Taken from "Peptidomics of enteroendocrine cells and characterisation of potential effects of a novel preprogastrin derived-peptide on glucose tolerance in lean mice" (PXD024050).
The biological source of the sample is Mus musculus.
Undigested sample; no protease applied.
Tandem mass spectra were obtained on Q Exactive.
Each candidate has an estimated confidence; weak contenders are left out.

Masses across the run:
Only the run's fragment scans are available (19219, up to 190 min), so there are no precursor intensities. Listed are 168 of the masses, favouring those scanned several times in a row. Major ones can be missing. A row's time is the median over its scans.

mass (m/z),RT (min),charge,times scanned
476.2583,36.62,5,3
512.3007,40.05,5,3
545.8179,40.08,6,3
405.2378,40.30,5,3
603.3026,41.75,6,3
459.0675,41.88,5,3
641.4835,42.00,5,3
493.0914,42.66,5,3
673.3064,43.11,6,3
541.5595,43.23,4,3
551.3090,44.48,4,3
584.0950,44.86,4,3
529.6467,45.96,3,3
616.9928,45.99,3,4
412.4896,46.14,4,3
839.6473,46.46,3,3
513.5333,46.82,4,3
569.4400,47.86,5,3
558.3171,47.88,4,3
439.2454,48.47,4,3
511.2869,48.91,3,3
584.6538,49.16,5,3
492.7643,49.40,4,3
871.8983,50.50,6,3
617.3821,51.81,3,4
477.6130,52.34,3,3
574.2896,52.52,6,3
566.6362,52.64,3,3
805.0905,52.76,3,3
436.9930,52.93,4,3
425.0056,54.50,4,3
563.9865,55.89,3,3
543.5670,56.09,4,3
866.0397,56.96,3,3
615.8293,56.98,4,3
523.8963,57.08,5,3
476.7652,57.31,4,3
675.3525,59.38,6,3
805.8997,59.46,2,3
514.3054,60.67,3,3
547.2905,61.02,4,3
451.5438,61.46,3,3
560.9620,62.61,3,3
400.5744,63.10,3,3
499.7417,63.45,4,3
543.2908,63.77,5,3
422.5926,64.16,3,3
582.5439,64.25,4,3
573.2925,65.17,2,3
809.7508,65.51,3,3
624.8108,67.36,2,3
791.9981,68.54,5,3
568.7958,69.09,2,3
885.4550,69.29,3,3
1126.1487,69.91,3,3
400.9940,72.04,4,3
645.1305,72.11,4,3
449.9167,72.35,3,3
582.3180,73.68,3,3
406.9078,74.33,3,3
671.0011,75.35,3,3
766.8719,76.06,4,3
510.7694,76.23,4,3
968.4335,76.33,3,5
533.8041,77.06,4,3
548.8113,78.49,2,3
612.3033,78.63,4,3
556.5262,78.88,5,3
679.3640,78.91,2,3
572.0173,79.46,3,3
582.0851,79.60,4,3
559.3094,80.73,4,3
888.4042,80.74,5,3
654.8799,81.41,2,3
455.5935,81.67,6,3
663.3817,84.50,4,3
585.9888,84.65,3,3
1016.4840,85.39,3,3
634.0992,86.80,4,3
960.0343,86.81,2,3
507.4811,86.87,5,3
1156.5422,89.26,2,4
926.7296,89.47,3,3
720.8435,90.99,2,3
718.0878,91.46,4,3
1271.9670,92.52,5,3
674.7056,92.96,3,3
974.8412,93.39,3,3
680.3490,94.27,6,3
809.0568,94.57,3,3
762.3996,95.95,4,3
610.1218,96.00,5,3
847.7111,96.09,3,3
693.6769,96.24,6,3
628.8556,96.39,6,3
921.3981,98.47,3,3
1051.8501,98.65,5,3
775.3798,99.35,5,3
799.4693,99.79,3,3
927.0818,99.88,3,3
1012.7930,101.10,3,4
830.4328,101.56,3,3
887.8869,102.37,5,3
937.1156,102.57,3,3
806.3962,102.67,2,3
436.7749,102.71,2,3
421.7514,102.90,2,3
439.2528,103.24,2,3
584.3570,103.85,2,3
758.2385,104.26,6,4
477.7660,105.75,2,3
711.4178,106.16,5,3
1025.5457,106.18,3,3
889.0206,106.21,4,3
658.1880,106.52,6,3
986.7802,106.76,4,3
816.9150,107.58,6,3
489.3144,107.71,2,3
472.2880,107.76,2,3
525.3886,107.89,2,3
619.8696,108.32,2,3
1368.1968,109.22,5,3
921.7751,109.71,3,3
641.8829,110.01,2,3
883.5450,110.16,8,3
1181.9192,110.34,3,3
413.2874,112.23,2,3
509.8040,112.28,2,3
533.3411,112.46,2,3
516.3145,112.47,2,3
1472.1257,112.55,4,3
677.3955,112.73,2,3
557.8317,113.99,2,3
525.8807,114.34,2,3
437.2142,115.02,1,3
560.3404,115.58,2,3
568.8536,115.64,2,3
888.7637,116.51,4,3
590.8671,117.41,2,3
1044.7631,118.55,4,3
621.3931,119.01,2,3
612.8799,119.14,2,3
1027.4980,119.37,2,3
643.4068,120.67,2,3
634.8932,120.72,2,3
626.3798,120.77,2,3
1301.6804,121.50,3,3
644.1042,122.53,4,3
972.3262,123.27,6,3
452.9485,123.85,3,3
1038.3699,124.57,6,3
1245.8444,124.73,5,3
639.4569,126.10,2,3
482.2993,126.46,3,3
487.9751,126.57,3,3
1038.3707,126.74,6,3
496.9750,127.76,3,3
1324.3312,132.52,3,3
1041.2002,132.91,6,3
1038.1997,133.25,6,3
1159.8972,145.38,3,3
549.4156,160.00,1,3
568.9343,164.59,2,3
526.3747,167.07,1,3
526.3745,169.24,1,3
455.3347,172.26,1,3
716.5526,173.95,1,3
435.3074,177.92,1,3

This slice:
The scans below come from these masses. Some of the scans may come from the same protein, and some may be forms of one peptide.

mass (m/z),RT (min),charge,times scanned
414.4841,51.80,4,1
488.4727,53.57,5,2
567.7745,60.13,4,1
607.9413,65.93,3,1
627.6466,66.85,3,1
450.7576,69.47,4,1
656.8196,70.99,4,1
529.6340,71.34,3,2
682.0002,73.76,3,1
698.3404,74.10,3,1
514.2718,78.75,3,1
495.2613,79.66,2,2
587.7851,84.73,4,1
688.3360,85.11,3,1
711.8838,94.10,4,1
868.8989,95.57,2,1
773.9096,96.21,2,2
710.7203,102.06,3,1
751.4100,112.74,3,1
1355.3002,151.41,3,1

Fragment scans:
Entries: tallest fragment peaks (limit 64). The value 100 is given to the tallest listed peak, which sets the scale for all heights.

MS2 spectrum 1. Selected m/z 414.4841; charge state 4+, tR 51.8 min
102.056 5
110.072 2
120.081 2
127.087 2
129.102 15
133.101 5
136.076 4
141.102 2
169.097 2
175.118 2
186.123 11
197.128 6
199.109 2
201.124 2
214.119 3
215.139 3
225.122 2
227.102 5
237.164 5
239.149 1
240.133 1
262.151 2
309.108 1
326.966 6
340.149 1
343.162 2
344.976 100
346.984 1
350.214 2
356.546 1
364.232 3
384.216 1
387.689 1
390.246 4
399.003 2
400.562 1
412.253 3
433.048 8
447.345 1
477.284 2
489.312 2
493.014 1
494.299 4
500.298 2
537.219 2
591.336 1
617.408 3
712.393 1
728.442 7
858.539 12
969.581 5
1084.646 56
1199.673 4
Labelled peaks: 175.118 is y1 +R, 262.151 is y2 +S, 390.246 is y3 +K, 489.312 is y4 +V, 617.408 is y5 +K, 494.299 is y8++ +EIQ, 1084.646 is y9 +P, 1199.673 is y10 +D, 400.562 is y10+++, 214.119 is b2 +NV, 343.162 is b3 +E, 728.442 is y6-NH3, 364.232 is y6-H2O++, 969.581 is y8-H2O, 591.336 is y10-H2O++, 712.393 is y12-H2O++, 186.123 is a2, 102.056 is imm E
Suggested sequence: NVEIDPEIQKVKSR
Reliability: 99%

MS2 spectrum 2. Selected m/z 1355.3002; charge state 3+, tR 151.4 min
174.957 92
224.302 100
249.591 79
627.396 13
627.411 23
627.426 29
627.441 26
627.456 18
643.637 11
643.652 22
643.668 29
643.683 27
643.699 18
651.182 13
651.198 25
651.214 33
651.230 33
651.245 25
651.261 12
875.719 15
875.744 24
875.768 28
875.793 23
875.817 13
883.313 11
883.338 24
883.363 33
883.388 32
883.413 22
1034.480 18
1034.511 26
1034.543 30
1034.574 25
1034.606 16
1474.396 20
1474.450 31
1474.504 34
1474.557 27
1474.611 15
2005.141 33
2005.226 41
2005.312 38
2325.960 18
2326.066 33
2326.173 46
Labelled peaks: -
Suggested sequence: not identified

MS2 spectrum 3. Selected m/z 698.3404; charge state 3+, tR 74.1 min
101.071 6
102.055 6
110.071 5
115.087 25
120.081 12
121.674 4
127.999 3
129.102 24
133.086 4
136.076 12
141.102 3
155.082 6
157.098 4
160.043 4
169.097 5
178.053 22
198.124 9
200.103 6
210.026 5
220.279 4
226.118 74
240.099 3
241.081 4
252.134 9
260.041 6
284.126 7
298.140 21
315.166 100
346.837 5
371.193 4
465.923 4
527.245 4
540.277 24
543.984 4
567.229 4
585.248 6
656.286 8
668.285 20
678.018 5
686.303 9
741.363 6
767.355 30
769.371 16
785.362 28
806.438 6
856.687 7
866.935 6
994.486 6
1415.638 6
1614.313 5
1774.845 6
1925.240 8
Labelled peaks: 315.166 is y3 +PQA, 540.277 is y5 +PQ, 155.082 is b2 +PG, 284.126 is b3 +E, 585.248 is b6 +ATE, 686.303 is b7 +T, 785.362 is b8 +V, 200.103 is y2-H2O, 298.140 is y3-NH3, 668.285 is b7-H2O, 767.355 is b8-H2O, 141.102 is int(PA-CO), 169.097 is int(PA), 198.124 is int(PQ-CO), 226.118 is int(PQ), 371.193 is int(QEL), 527.245 is int(PATEQ), 656.286 is int(PATEQE), 101.071 is imm Q, 102.055 is imm E
Suggested sequence: PGEATETVPATEQELPQPQA
Reliability: 90%

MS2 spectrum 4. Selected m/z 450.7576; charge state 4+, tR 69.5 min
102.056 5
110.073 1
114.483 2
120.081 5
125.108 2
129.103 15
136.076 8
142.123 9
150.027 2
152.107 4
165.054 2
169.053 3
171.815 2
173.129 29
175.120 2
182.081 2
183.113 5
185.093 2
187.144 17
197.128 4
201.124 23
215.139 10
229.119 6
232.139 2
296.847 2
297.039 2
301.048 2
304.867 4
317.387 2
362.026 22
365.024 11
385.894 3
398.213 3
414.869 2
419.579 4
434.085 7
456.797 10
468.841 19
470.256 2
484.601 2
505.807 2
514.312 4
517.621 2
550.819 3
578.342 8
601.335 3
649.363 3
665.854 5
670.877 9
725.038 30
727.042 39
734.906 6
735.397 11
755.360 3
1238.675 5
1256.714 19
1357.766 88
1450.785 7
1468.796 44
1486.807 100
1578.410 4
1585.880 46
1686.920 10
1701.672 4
Labelled peaks: 175.120 is y1 +R, 232.139 is y2 +G, 456.797 is y8++, 304.867 is y8+++, 514.312 is y9++ +D, 578.342 is y10++ +Q, 385.894 is y10+++, 1256.714 is y11 +T, 419.579 is y11+++, 1357.766 is y12 +T, 1486.807 is y13 +E, 1585.880 is y14 +V, 1686.920 is y15 +T, 215.139 is b2 +LT, 670.877 is y12-NH3++, 1468.796 is y13-H2O, 734.906 is y13-H2O++, 735.397 is y13-NH3++, 197.128 is b2-H2O, 187.144 is a2, 173.129 is int(TV-CO), 183.113 is int(TV-H2O), 201.124 is int(TV), 229.119 is int(VE), 102.056 is imm E
Suggested sequence: LTVETTQDILRAARGR
Reliability: 99%

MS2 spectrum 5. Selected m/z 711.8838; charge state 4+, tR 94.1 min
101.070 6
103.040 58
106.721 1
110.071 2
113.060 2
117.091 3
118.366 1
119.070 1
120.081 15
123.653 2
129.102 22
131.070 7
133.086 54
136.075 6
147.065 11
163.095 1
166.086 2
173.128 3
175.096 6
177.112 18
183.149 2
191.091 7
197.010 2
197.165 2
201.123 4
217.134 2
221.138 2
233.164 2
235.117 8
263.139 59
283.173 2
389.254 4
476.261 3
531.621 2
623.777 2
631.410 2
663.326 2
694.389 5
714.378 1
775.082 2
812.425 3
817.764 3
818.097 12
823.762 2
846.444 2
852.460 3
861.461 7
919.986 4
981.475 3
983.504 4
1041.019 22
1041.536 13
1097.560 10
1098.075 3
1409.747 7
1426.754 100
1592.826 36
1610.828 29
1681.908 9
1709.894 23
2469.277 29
Labelled peaks: 166.086 is y1 +F, 263.139 is y2 +P, 1426.754 is b12, 476.261 is b12+++, 1610.828 is b14 +PS, 1709.894 is b15 +V, 983.504 is b17++ +QQ, 1041.019 is b18++ +D, 1097.560 is b19++ +I, 2469.277 is b21 +KF, 823.762 is b21+++, 861.461 is b22+++ +L, 1592.826 is b14-H2O, 846.444 is b15-H2O++, 1681.908 is a15, 389.254 is int(IKF), 101.070 is imm Q, 120.081 is imm F
Suggested sequence: DAKRLIGRTWNDPSVQQDIKFLPF
Reliability: 90%

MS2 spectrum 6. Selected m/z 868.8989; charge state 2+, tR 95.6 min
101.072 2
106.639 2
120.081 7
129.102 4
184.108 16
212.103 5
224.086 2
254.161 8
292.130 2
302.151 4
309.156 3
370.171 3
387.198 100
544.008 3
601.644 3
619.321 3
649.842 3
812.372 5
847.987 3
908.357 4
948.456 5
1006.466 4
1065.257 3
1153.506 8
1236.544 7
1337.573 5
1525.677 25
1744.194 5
Labelled peaks: 387.198 is y3 +PRD, 1006.466 is y8, 1153.506 is y9 +F, 1525.677 is y13, 212.103 is b2 +NP, 309.156 is b3 +P, 370.171 is y3-NH3, 292.130 is b3-NH3, 184.108 is a2, 254.161 is int(PR), 302.151 is int(PGF), 619.321 is int(PGFAFV), 120.081 is imm F
Suggested sequence: NPPGFAFVEFEDPRD
Reliability: 90%

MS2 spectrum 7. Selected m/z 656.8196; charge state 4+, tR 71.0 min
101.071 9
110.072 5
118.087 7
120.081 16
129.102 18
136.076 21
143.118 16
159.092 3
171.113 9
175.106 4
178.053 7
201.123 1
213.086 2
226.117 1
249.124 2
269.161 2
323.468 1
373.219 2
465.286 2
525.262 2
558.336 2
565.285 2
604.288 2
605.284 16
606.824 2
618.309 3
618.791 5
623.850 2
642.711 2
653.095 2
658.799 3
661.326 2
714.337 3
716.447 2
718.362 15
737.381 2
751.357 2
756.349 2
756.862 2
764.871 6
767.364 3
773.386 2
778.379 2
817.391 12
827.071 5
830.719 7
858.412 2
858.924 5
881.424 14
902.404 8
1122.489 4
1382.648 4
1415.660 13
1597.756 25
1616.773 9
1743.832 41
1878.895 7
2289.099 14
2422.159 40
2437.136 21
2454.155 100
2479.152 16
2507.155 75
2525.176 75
Labelled peaks: 118.087 is y1 +V, 175.106 is y2 +G, 605.284 is y5 +RNC(cam), 718.362 is y6 +I, 881.424 is y7 +Y, 2454.155 is y19, 2525.176 is y20 +A, 171.113 is b2 +VA, 1415.660 is b11, 764.871 is b12++ +L, 1743.832 is b14 +SQ, 817.391 is b19+++, 2507.155 is b20 +G, 2437.136 is y19-NH3, 756.349 is b12-NH3++, 1597.756 is b13-H2O, 143.118 is a2, 201.123 is int(LS), 101.071 is imm Q, 136.076 is imm Y, 159.092 is imm W
Suggested sequence: VAWRTQC(cam)QNRDLSQYIRNC(cam)GV
Reliability: 90%

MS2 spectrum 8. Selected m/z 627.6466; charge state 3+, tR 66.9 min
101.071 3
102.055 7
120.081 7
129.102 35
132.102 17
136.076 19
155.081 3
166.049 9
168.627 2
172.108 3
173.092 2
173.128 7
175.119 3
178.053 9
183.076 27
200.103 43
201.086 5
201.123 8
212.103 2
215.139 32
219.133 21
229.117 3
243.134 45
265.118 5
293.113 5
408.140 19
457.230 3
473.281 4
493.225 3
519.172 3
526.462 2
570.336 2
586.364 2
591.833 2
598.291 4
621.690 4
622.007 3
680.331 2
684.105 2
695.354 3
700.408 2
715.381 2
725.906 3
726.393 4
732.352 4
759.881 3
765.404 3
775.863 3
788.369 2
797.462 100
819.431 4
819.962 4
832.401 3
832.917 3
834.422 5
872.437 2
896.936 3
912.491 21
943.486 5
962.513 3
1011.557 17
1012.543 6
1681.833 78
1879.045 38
Labelled peaks: 132.102 is y1 +L, 219.133 is y2 +S, 834.422 is y8, 962.513 is y9 +K, 695.354 is y13++, 759.881 is y14++ +E, 1681.833 is y15 +Y, 200.103 is b2 +AQ, 201.123 is y2-H2O, 832.401 is y15-H2O++, 832.917 is y15-NH3++, 896.936 is y16-NH3++, 183.076 is b2-NH3, 172.108 is a2, 408.140 is int(YED), 101.071 is imm Q, 102.055 is imm E, 136.076 is imm Y
Suggested sequence: AQYEDIAQKSKAEAESL
Reliability: 90%

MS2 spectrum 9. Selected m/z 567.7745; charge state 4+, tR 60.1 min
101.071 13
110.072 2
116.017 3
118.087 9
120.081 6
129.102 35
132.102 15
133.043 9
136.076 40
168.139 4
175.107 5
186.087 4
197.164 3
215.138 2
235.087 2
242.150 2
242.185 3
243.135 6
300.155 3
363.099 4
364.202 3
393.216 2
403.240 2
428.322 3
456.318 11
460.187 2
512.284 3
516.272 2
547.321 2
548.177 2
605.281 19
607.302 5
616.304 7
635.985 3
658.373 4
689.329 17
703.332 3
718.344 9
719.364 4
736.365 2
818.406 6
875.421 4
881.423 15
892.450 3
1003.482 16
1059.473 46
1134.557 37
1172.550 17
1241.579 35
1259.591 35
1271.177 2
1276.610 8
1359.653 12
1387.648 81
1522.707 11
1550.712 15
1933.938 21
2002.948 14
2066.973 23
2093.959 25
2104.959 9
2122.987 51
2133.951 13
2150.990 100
Compared with scan 7, this peptide measures about 356.18 Da lighter. The peaks in common include scan 7's y1, y2, y5 and y7. Shifted by that mass: that scan's b11 to 1059.473 (b8 here), b14 to 1387.648 (b11 here), b20 to 2150.990 (b17 here).
Labelled peaks: 118.087 is y1 +V, 175.107 is y2 +G, 605.281 is y5 +RNC(cam), 881.423 is y7 +YI, 1059.473 is b8, 1172.550 is b9 +L, 1259.591 is b10 +S, 1387.648 is b11 +Q, 1550.712 is b12 +Y, 607.302 is b14+++ +IR, 1933.938 is b15 +N, 2093.959 is b16 +C(cam), 2150.990 is b17 +G, 1241.579 is b10-H2O, 2133.951 is b17-NH3, 1359.653 is a11, 1522.707 is a12, 2122.987 is a17, 101.071 is imm Q, 133.043 is imm C(cam), 136.076 is imm Y
Suggested sequence: RTQC(cam)QNRDLSQYIRNC(cam)GV
Reliability: 99%

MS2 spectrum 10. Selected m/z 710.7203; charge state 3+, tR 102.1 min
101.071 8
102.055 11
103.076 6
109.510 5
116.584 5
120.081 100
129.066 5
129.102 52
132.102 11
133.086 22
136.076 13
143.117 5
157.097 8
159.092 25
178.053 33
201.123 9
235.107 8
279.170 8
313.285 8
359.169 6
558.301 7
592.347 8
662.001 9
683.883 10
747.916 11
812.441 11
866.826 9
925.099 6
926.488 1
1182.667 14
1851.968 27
Labelled peaks: 132.102 is y1 +L, 279.170 is y2 +F, 683.883 is b12++, 747.916 is b13++ +Q, 812.441 is b14++ +E, 1851.968 is b16 +ID, 926.488 is b16++, 101.071 is imm Q, 102.055 is imm E, 120.081 is imm F
Suggested sequence: KVDLQAKLDNLQQEIDFL
Reliability: 90%

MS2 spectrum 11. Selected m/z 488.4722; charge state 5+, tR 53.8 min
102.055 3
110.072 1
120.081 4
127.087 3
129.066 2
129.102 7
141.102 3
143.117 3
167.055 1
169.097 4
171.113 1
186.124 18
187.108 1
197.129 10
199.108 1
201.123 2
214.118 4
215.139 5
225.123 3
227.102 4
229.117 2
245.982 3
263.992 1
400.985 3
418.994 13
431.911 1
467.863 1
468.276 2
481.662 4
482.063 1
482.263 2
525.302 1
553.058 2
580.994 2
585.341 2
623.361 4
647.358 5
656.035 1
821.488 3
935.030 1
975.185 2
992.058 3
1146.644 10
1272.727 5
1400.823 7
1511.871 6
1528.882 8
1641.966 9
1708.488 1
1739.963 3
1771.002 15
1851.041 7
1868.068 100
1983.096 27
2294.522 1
Compared with scan 1, this peptide measures about 783.42 Da heavier. Shared peaks include that scan's b2. Shifted by that mass: scan 1's y4 to 1272.727 (y10 here), y5 to 1400.823 (y11 here), y9 to 1868.068 (y15 here), y10 to 1983.096 (y16 here).
Labelled peaks: 1272.727 is y10, 1400.823 is y11 +K, 1528.882 is y12 +Q, 1641.966 is y13 +I, 821.488 is y13++, 1771.002 is y14 +E, 1868.068 is y15 +P, 623.361 is y15+++, 1983.096 is y16 +D, 992.058 is y16++, 214.118 is b2 +NV, 129.102 is y1-H2O, 1511.871 is y12-NH3, 1851.041 is y15-NH3, 186.124 is a2, 199.108 is int(PE-CO), 201.123 is int(VE-CO), 227.102 is int(PE), 229.117 is int(VE), 102.055 is imm E
Suggested sequence: NVEIDPEIQKVKSREREQIK
Reliability: 90%

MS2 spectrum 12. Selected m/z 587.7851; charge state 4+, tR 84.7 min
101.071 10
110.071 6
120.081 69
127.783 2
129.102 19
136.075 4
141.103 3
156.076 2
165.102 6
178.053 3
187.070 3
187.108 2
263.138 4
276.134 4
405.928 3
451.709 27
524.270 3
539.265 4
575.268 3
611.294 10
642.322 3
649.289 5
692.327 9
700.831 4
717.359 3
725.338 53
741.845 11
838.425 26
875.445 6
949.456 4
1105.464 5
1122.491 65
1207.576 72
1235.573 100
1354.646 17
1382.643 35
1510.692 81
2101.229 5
Labelled peaks: 524.270 is y3 +RYW, 611.294 is y4 +S, 725.338 is y5 +N, 838.425 is y6 +I, 642.322 is y10++, 451.709 is b8++, 1122.491 is b10 +YG, 1235.573 is b11 +I, 1382.643 is b12 +F, 1510.692 is b13 +Q, 949.456 is y7-NH3, 156.076 is b3-NH3++, 1105.464 is b10-NH3, 1207.576 is a11, 1354.646 is a12, 276.134 is int(FQ), 101.071 is imm Q, 120.081 is imm F, 136.075 is imm Y
Suggested sequence: NRGDRSTDYGIFQINSRYW
Reliability: 99%

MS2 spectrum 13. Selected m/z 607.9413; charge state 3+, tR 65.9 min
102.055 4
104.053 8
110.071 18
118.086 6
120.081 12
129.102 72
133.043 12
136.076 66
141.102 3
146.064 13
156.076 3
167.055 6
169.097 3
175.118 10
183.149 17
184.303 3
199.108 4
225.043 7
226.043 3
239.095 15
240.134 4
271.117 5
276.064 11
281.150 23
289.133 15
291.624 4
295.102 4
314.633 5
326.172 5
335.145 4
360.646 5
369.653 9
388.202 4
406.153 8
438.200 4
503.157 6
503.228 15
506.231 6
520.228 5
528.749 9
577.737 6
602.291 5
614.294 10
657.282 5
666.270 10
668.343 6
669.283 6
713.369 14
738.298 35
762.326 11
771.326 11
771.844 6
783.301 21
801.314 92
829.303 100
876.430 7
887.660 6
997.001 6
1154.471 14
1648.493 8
Labelled peaks: 118.086 is y1 +V, 281.150 is y2 +Y, 668.343 is y5 +C(cam)KV, 291.624 is b4++, 669.283 is b5 +S, 335.145 is b5++, 829.303 is b6 +C(cam), 520.228 is b8++ +PL, 1154.471 is b9 +D, 577.737 is b9++, 771.326 is b12++ +C(cam)KV, 406.153 is b6-H2O++, 762.326 is b12-H2O++, 146.064 is a1, 801.314 is a6, 326.172 is int(PLD), 388.202 is int(C(cam)KV), 503.228 is int(DC(cam)KV), 614.294 is int(PLDC(cam)K), 713.369 is int(PLDC(cam)KV), 104.053 is imm M, 110.071 is imm H, 133.043 is imm C(cam), 136.076 is imm Y
Suggested sequence: (ac)-MHRDSC(cam)PLDC(cam)KVYV
Reliability: 99%

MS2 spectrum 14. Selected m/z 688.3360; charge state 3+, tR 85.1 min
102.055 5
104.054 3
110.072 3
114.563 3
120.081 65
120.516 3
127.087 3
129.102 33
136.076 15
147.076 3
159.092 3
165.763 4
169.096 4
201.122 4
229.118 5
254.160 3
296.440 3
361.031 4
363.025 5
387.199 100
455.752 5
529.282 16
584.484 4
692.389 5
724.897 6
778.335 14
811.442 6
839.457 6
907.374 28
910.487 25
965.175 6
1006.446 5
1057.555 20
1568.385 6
Labelled peaks: 387.199 is y3 +PRD, 778.335 is y6 +FED, 907.374 is y7 +E, 1006.446 is y8 +V, 692.389 is b7, 839.457 is b8 +F, 910.487 is b9 +A, 455.752 is b9++, 1057.555 is b10 +F, 529.282 is b10++, 201.122 is int(VE-CO), 229.118 is int(VE), 254.160 is int(PR), 102.055 is imm E, 120.081 is imm F
Suggested sequence: VARNPPGFAFVEFEDPRD
Reliability: 90%

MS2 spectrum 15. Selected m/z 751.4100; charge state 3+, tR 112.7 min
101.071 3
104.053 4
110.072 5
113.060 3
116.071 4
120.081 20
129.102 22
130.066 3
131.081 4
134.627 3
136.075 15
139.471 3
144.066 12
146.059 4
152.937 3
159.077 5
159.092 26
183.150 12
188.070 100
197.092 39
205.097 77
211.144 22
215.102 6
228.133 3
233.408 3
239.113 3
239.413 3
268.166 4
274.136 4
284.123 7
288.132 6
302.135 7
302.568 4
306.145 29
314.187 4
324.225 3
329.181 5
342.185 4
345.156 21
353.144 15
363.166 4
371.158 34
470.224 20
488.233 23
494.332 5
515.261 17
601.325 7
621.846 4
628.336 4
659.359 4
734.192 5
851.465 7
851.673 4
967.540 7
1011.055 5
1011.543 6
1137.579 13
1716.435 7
Labelled peaks: 205.097 is y1 +W, 306.145 is y2 +T, 363.166 is y3 +G, 144.066 is b1 +(ac)-T, 215.102 is b2 +A, 302.135 is b3 +S, 488.233 is b5 +SV, 601.325 is b6 +L, 851.465 is b8 +LH, 1137.579 is b11 +TGQ, 288.132 is y2-H2O, 345.156 is y3-H2O, 515.261 is y5-H2O, 628.336 is y6-H2O, 967.540 is y18-NH3++, 1011.055 is y19-NH3++, 197.092 is b2-H2O, 284.123 is b3-H2O, 371.158 is b4-H2O, 470.224 is b5-H2O, 116.071 is a1, 274.136 is a3, 131.081 is int(AS-CO), 159.077 is int(AS), 183.150 is int(PL-CO), 211.144 is int(PL), 228.133 is int(GLG), 239.113 is int(HT), 324.225 is int(PLI), 329.181 is int(GLGT), 342.185 is int(MPL), 494.332 is int(PLIGL), 101.071 is imm Q, 104.053 is imm M, 110.072 is imm H, 159.092 is imm W
Suggested sequence: (ac)-TASSVLLHTGQKMPLIGLGTW
Reliability: 99%

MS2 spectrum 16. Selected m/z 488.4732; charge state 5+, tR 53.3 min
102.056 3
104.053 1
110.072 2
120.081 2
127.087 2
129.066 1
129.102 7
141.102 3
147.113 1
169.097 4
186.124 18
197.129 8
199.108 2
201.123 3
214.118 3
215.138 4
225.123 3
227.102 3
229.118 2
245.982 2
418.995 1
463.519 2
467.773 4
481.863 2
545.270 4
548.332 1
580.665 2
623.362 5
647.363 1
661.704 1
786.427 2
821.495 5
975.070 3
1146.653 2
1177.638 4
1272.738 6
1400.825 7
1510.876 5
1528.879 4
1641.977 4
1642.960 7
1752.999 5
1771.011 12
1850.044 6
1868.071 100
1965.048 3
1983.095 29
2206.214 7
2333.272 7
Same precursor as scan 11. Shared peaks include that scan's y11, y12, y13, y13++, y14, y15, y15+++ and y16.
Labelled peaks: 147.113 is y1 +K, 1272.738 is y10, 1400.825 is y11 +K, 1528.879 is y12 +Q, 1641.977 is y13 +I, 821.495 is y13++, 1771.011 is y14 +E, 1868.071 is y15 +P, 623.362 is y15+++, 1983.095 is y16 +D, 661.704 is y16+++, 214.118 is b2 +NV, 129.102 is y1-H2O, 1510.876 is y12-H2O, 1752.999 is y14-H2O, 1850.044 is y15-H2O, 186.124 is a2, 199.108 is int(PE-CO), 201.123 is int(VE-CO), 227.102 is int(PE), 229.118 is int(VE), 102.056 is imm E
Suggested sequence: NVEIDPEIQKVKSREREQIK
Reliability: 90%

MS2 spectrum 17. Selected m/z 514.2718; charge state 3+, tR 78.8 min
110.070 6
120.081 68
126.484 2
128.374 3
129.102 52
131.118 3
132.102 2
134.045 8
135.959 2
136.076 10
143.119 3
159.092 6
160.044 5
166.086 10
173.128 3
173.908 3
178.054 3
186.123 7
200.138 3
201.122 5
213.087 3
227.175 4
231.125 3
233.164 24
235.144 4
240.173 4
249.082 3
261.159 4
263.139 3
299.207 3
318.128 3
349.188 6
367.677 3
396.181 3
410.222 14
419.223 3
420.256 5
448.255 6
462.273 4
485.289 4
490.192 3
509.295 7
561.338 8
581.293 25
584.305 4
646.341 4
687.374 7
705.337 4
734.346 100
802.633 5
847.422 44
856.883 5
Labelled peaks: 134.045 is y1 +D, 581.293 is y5, 261.159 is b2 +LF, 734.346 is b6, 367.677 is b6++, 847.422 is b7 +I, 646.341 is b11-NH3++, 233.164 is a2, 186.123 is int(GK), 227.175 is int(IL), 235.144 is int(YV-CO), 263.139 is int(YV), 299.207 is int(LGK), 349.188 is int(GKY), 448.255 is int(GKYV), 462.273 is int(LGKY), 120.081 is imm F, 136.076 is imm Y
Suggested sequence: LFRDSDILGKYVD
Reliability: 99%

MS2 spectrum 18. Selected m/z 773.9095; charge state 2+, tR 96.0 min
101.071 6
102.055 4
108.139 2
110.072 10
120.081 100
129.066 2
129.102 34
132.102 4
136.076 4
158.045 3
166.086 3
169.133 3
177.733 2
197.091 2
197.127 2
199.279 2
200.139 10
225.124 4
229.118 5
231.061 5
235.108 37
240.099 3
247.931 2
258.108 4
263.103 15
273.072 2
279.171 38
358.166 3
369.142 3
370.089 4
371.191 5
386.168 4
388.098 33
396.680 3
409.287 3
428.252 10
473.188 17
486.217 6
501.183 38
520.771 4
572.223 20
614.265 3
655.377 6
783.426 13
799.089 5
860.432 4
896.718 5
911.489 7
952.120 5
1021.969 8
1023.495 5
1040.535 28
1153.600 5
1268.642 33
Against scan 10, the neutral mass is about 583.33 Da lighter. Recurring here: that scan's y1 and y2. Shifted by that mass, divided by the ion's charge: scan 10's b14++ to 520.771 (b9++ here), b16 to 1268.642 (b11 here).
Labelled peaks: 132.102 is y1 +L, 279.171 is y2 +F, 200.139 is b2 +AK, 428.252 is b4 +LD, 655.377 is b6 +NL, 783.426 is b7 +Q, 911.489 is b8 +Q, 1040.535 is b9 +E, 520.771 is b9++, 1153.600 is b10 +I, 1268.642 is b11 +D, 1023.495 is b9-NH3, 229.118 is int(LD), 235.108 is int(DF-CO), 240.099 is int(QE-H2O), 258.108 is int(QE), 263.103 is int(DF), 371.191 is int(QEI), 386.168 is int(QQE), 486.217 is int(QEID), 101.071 is imm Q, 102.055 is imm E, 120.081 is imm F
Suggested sequence: AKLDNLQQEIDFL
Reliability: 99%

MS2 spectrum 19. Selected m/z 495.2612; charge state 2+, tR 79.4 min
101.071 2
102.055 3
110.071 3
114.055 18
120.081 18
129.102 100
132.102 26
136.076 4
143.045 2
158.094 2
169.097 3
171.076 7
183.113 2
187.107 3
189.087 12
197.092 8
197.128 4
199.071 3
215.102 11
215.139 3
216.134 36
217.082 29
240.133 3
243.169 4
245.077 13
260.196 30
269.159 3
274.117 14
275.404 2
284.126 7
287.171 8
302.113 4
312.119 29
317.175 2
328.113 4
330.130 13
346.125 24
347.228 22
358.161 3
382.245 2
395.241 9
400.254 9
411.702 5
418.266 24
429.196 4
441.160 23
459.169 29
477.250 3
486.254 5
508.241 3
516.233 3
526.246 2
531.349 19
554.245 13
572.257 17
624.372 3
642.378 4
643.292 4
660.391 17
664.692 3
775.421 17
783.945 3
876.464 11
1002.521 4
Labelled peaks: 132.102 is y1 +L, 260.196 is y2 +K, 347.228 is y3 +S, 418.266 is y4 +A, 531.349 is y5 +L, 660.391 is y6 +E, 775.421 is y7 +D, 876.464 is y8 +T, 114.055 is b1 +(ac)-A, 215.102 is b2 +T, 330.130 is b3 +D, 459.169 is b4 +E, 572.257 is b5 +L, 643.292 is b6 +A, 243.169 is y2-NH3, 400.254 is y4-H2O, 642.378 is y6-H2O, 197.092 is b2-H2O, 312.119 is b3-H2O, 441.160 is b4-H2O, 554.245 is b5-H2O, 187.107 is a2, 486.254 is prec-H2O++, 189.087 is int(TD-CO), 199.071 is int(TD-H2O), 216.134 is int(SK), 217.082 is int(TD), 245.077 is int(DE), 269.159 is int(ASK-H2O), 287.171 is int(ASK), 328.113 is int(TDE-H2O), 346.125 is int(TDE), 358.161 is int(DEL), 429.196 is int(DELA), 102.055 is imm E
Suggested sequence: (ac)-ATDELASKL
Reliability: 99%

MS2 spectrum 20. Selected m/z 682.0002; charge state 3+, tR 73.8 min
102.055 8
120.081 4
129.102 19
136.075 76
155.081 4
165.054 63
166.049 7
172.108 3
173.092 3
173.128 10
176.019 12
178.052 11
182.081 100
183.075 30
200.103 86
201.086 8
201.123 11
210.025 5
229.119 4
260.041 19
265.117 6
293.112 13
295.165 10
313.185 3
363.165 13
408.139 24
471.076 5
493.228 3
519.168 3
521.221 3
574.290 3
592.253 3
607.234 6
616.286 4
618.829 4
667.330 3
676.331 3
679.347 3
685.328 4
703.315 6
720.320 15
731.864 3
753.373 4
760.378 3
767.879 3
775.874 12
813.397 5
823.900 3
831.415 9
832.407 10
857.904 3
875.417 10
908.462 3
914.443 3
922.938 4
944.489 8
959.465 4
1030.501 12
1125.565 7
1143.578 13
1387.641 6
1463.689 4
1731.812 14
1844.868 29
Against scan 8, the neutral mass is about 163.06 Da heavier. The peaks in common include scan 8's b2. Shifted by that mass: that scan's y1 to 295.165 (y2 here), y9 to 1125.565 (y10 here), y15 to 1844.868 (y16 here).
Labelled peaks: 182.081 is y1 +Y, 295.165 is y2 +L, 1125.565 is y10, 1844.868 is y16, 922.938 is y16++, 200.103 is b2 +AQ, 363.165 is b3 +Y, 607.234 is b5 +ED, 720.320 is b6 +I, 667.330 is b12++, 731.864 is b13++ +E, 875.417 is b16++ +AES, 493.228 is y4-H2O, 767.879 is y14-H2O++, 832.407 is y15-H2O++, 914.443 is y16-NH3++, 183.075 is b2-NH3, 1731.812 is b16-H2O, 172.108 is a2, 676.331 is prec-NH3+++, 173.092 is int(AE-CO), 173.128 is int(SL-CO), 201.086 is int(AE), 201.123 is int(SL), 229.119 is int(DI), 265.117 is int(YE-CO), 293.112 is int(YE), 313.185 is int(IAQ), 408.139 is int(YED), 521.221 is int(YEDI), 102.055 is imm E, 136.075 is imm Y
Suggested sequence: AQYEDIAQKSKAEAESLY
Reliability: 99%

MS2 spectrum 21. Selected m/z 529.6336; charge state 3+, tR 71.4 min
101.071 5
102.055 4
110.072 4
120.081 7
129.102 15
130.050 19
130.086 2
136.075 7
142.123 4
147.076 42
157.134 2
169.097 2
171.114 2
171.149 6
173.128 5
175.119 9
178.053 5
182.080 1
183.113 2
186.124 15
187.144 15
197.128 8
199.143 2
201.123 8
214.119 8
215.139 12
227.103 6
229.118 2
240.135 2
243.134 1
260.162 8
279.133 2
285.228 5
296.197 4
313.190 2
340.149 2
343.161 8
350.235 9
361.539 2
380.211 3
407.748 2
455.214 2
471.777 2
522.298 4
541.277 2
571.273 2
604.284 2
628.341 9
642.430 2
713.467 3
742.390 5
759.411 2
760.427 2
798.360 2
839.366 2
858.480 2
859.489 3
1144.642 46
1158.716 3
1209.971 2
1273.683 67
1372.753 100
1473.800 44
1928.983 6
Compared with scan 4, the neutral mass is about 213.12 Da lighter. The peaks in common include that scan's b2 and y1. Moved by the same mass, divided by the ion's charge: that scan's y8++ to 350.235 (y6++ here), y9++ to 407.748 (y7++ here), y10++ to 471.777 (y8++ here), y12 to 1144.642 (y10 here), y13 to 1273.683 (y11 here).
Labelled peaks: 175.119 is y1 +R, 350.235 is y6++, 407.748 is y7++ +D, 471.777 is y8++ +Q, 522.298 is y9++ +T, 1144.642 is y10 +T, 1273.683 is y11 +E, 1372.753 is y12 +V, 1473.800 is y13 +T, 215.139 is b2 +LT, 628.341 is y11-H2O++, 197.128 is b2-H2O, 296.197 is b3-H2O, 187.144 is a2, 173.128 is int(TV-CO), 183.113 is int(TV-H2O), 201.123 is int(TV), 229.118 is int(VE), 101.071 is imm Q, 102.055 is imm E
Suggested sequence: LTVETTQDILRAAR
Reliability: 99%

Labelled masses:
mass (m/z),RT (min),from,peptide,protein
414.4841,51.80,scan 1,NVEIDPEIQKVKSR,"KRT1 of Homo sapiens (or a close relative), a contaminant"
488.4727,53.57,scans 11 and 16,NVEIDPEIQKVKSREREQIK,"KRT1 of Homo sapiens (or a close relative), a contaminant"
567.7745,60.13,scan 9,RTQC(cam)QNRDLSQYIRNC(cam)GV,Lyz1
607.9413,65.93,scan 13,(ac)-MHRDSC(cam)PLDC(cam)KVYV,Srsf3
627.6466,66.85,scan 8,AQYEDIAQKSKAEAESL,"KRT1 of Homo sapiens (or a close relative), a contaminant"
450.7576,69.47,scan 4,LTVETTQDILRAARGR,Gpa33
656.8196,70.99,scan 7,VAWRTQC(cam)QNRDLSQYIRNC(cam)GV,Lyz1
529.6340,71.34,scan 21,LTVETTQDILRAAR,Gpa33
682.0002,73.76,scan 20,AQYEDIAQKSKAEAESLY,"KRT1 of Homo sapiens (or a close relative), a contaminant"
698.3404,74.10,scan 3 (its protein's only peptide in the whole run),PGEATETVPATEQELPQPQA,Naca (rests on one peptide)
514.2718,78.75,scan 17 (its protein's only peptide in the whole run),LFRDSDILGKYVD,Hspe1 (rests on one peptide)
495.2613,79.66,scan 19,(ac)-ATDELASKL,Efhd2
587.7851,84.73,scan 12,NRGDRSTDYGIFQINSRYW,Lyz1
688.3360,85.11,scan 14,VARNPPGFAFVEFEDPRD,Srsf3
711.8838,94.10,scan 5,DAKRLIGRTWNDPSVQQDIKFLPF,Hspa5
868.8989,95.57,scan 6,NPPGFAFVEFEDPRD,Srsf3 (or a close relative)
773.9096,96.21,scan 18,AKLDNLQQEIDFL,"KRT1 of Homo sapiens (or a close relative), a contaminant"
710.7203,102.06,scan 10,KVDLQAKLDNLQQEIDFL,"KRT1 of Homo sapiens (or a close relative), a contaminant"
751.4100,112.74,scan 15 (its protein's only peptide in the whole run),(ac)-TASSVLLHTGQKMPLIGLGTW,Akr1a1 (rests on one peptide)
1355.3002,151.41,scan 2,unassigned,-

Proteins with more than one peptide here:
- Scans 1, 8, 10, 11, 16, 18 and 20: 6 peptides of Keratin, type II cytoskeletal 1 (KRT1, P04264, Homo sapiens), a common contaminant. These scans cover residues 166-185, 298-315 and 356-373 of its 644 residues.
- Scans 4 and 21: 2 peptides of Cell surface A33 antigen (Gpa33, Q9JKA5). These scans cover residues 22-37 of its 319 residues.
- Scans 6, 13 and 14: 3 peptides of Serine/arginine-rich splicing factor 3 (Srsf3, P84104). These scans cover residues 1-14 and 41-58 of its 164 residues. 1 of the peptides could also come from a close relative.
- Scans 7, 9 and 12: 3 peptides of Lysozyme C-1 (Lyz1, P17897). These scans cover residues 64-82 and 128-148 of its 148 residues.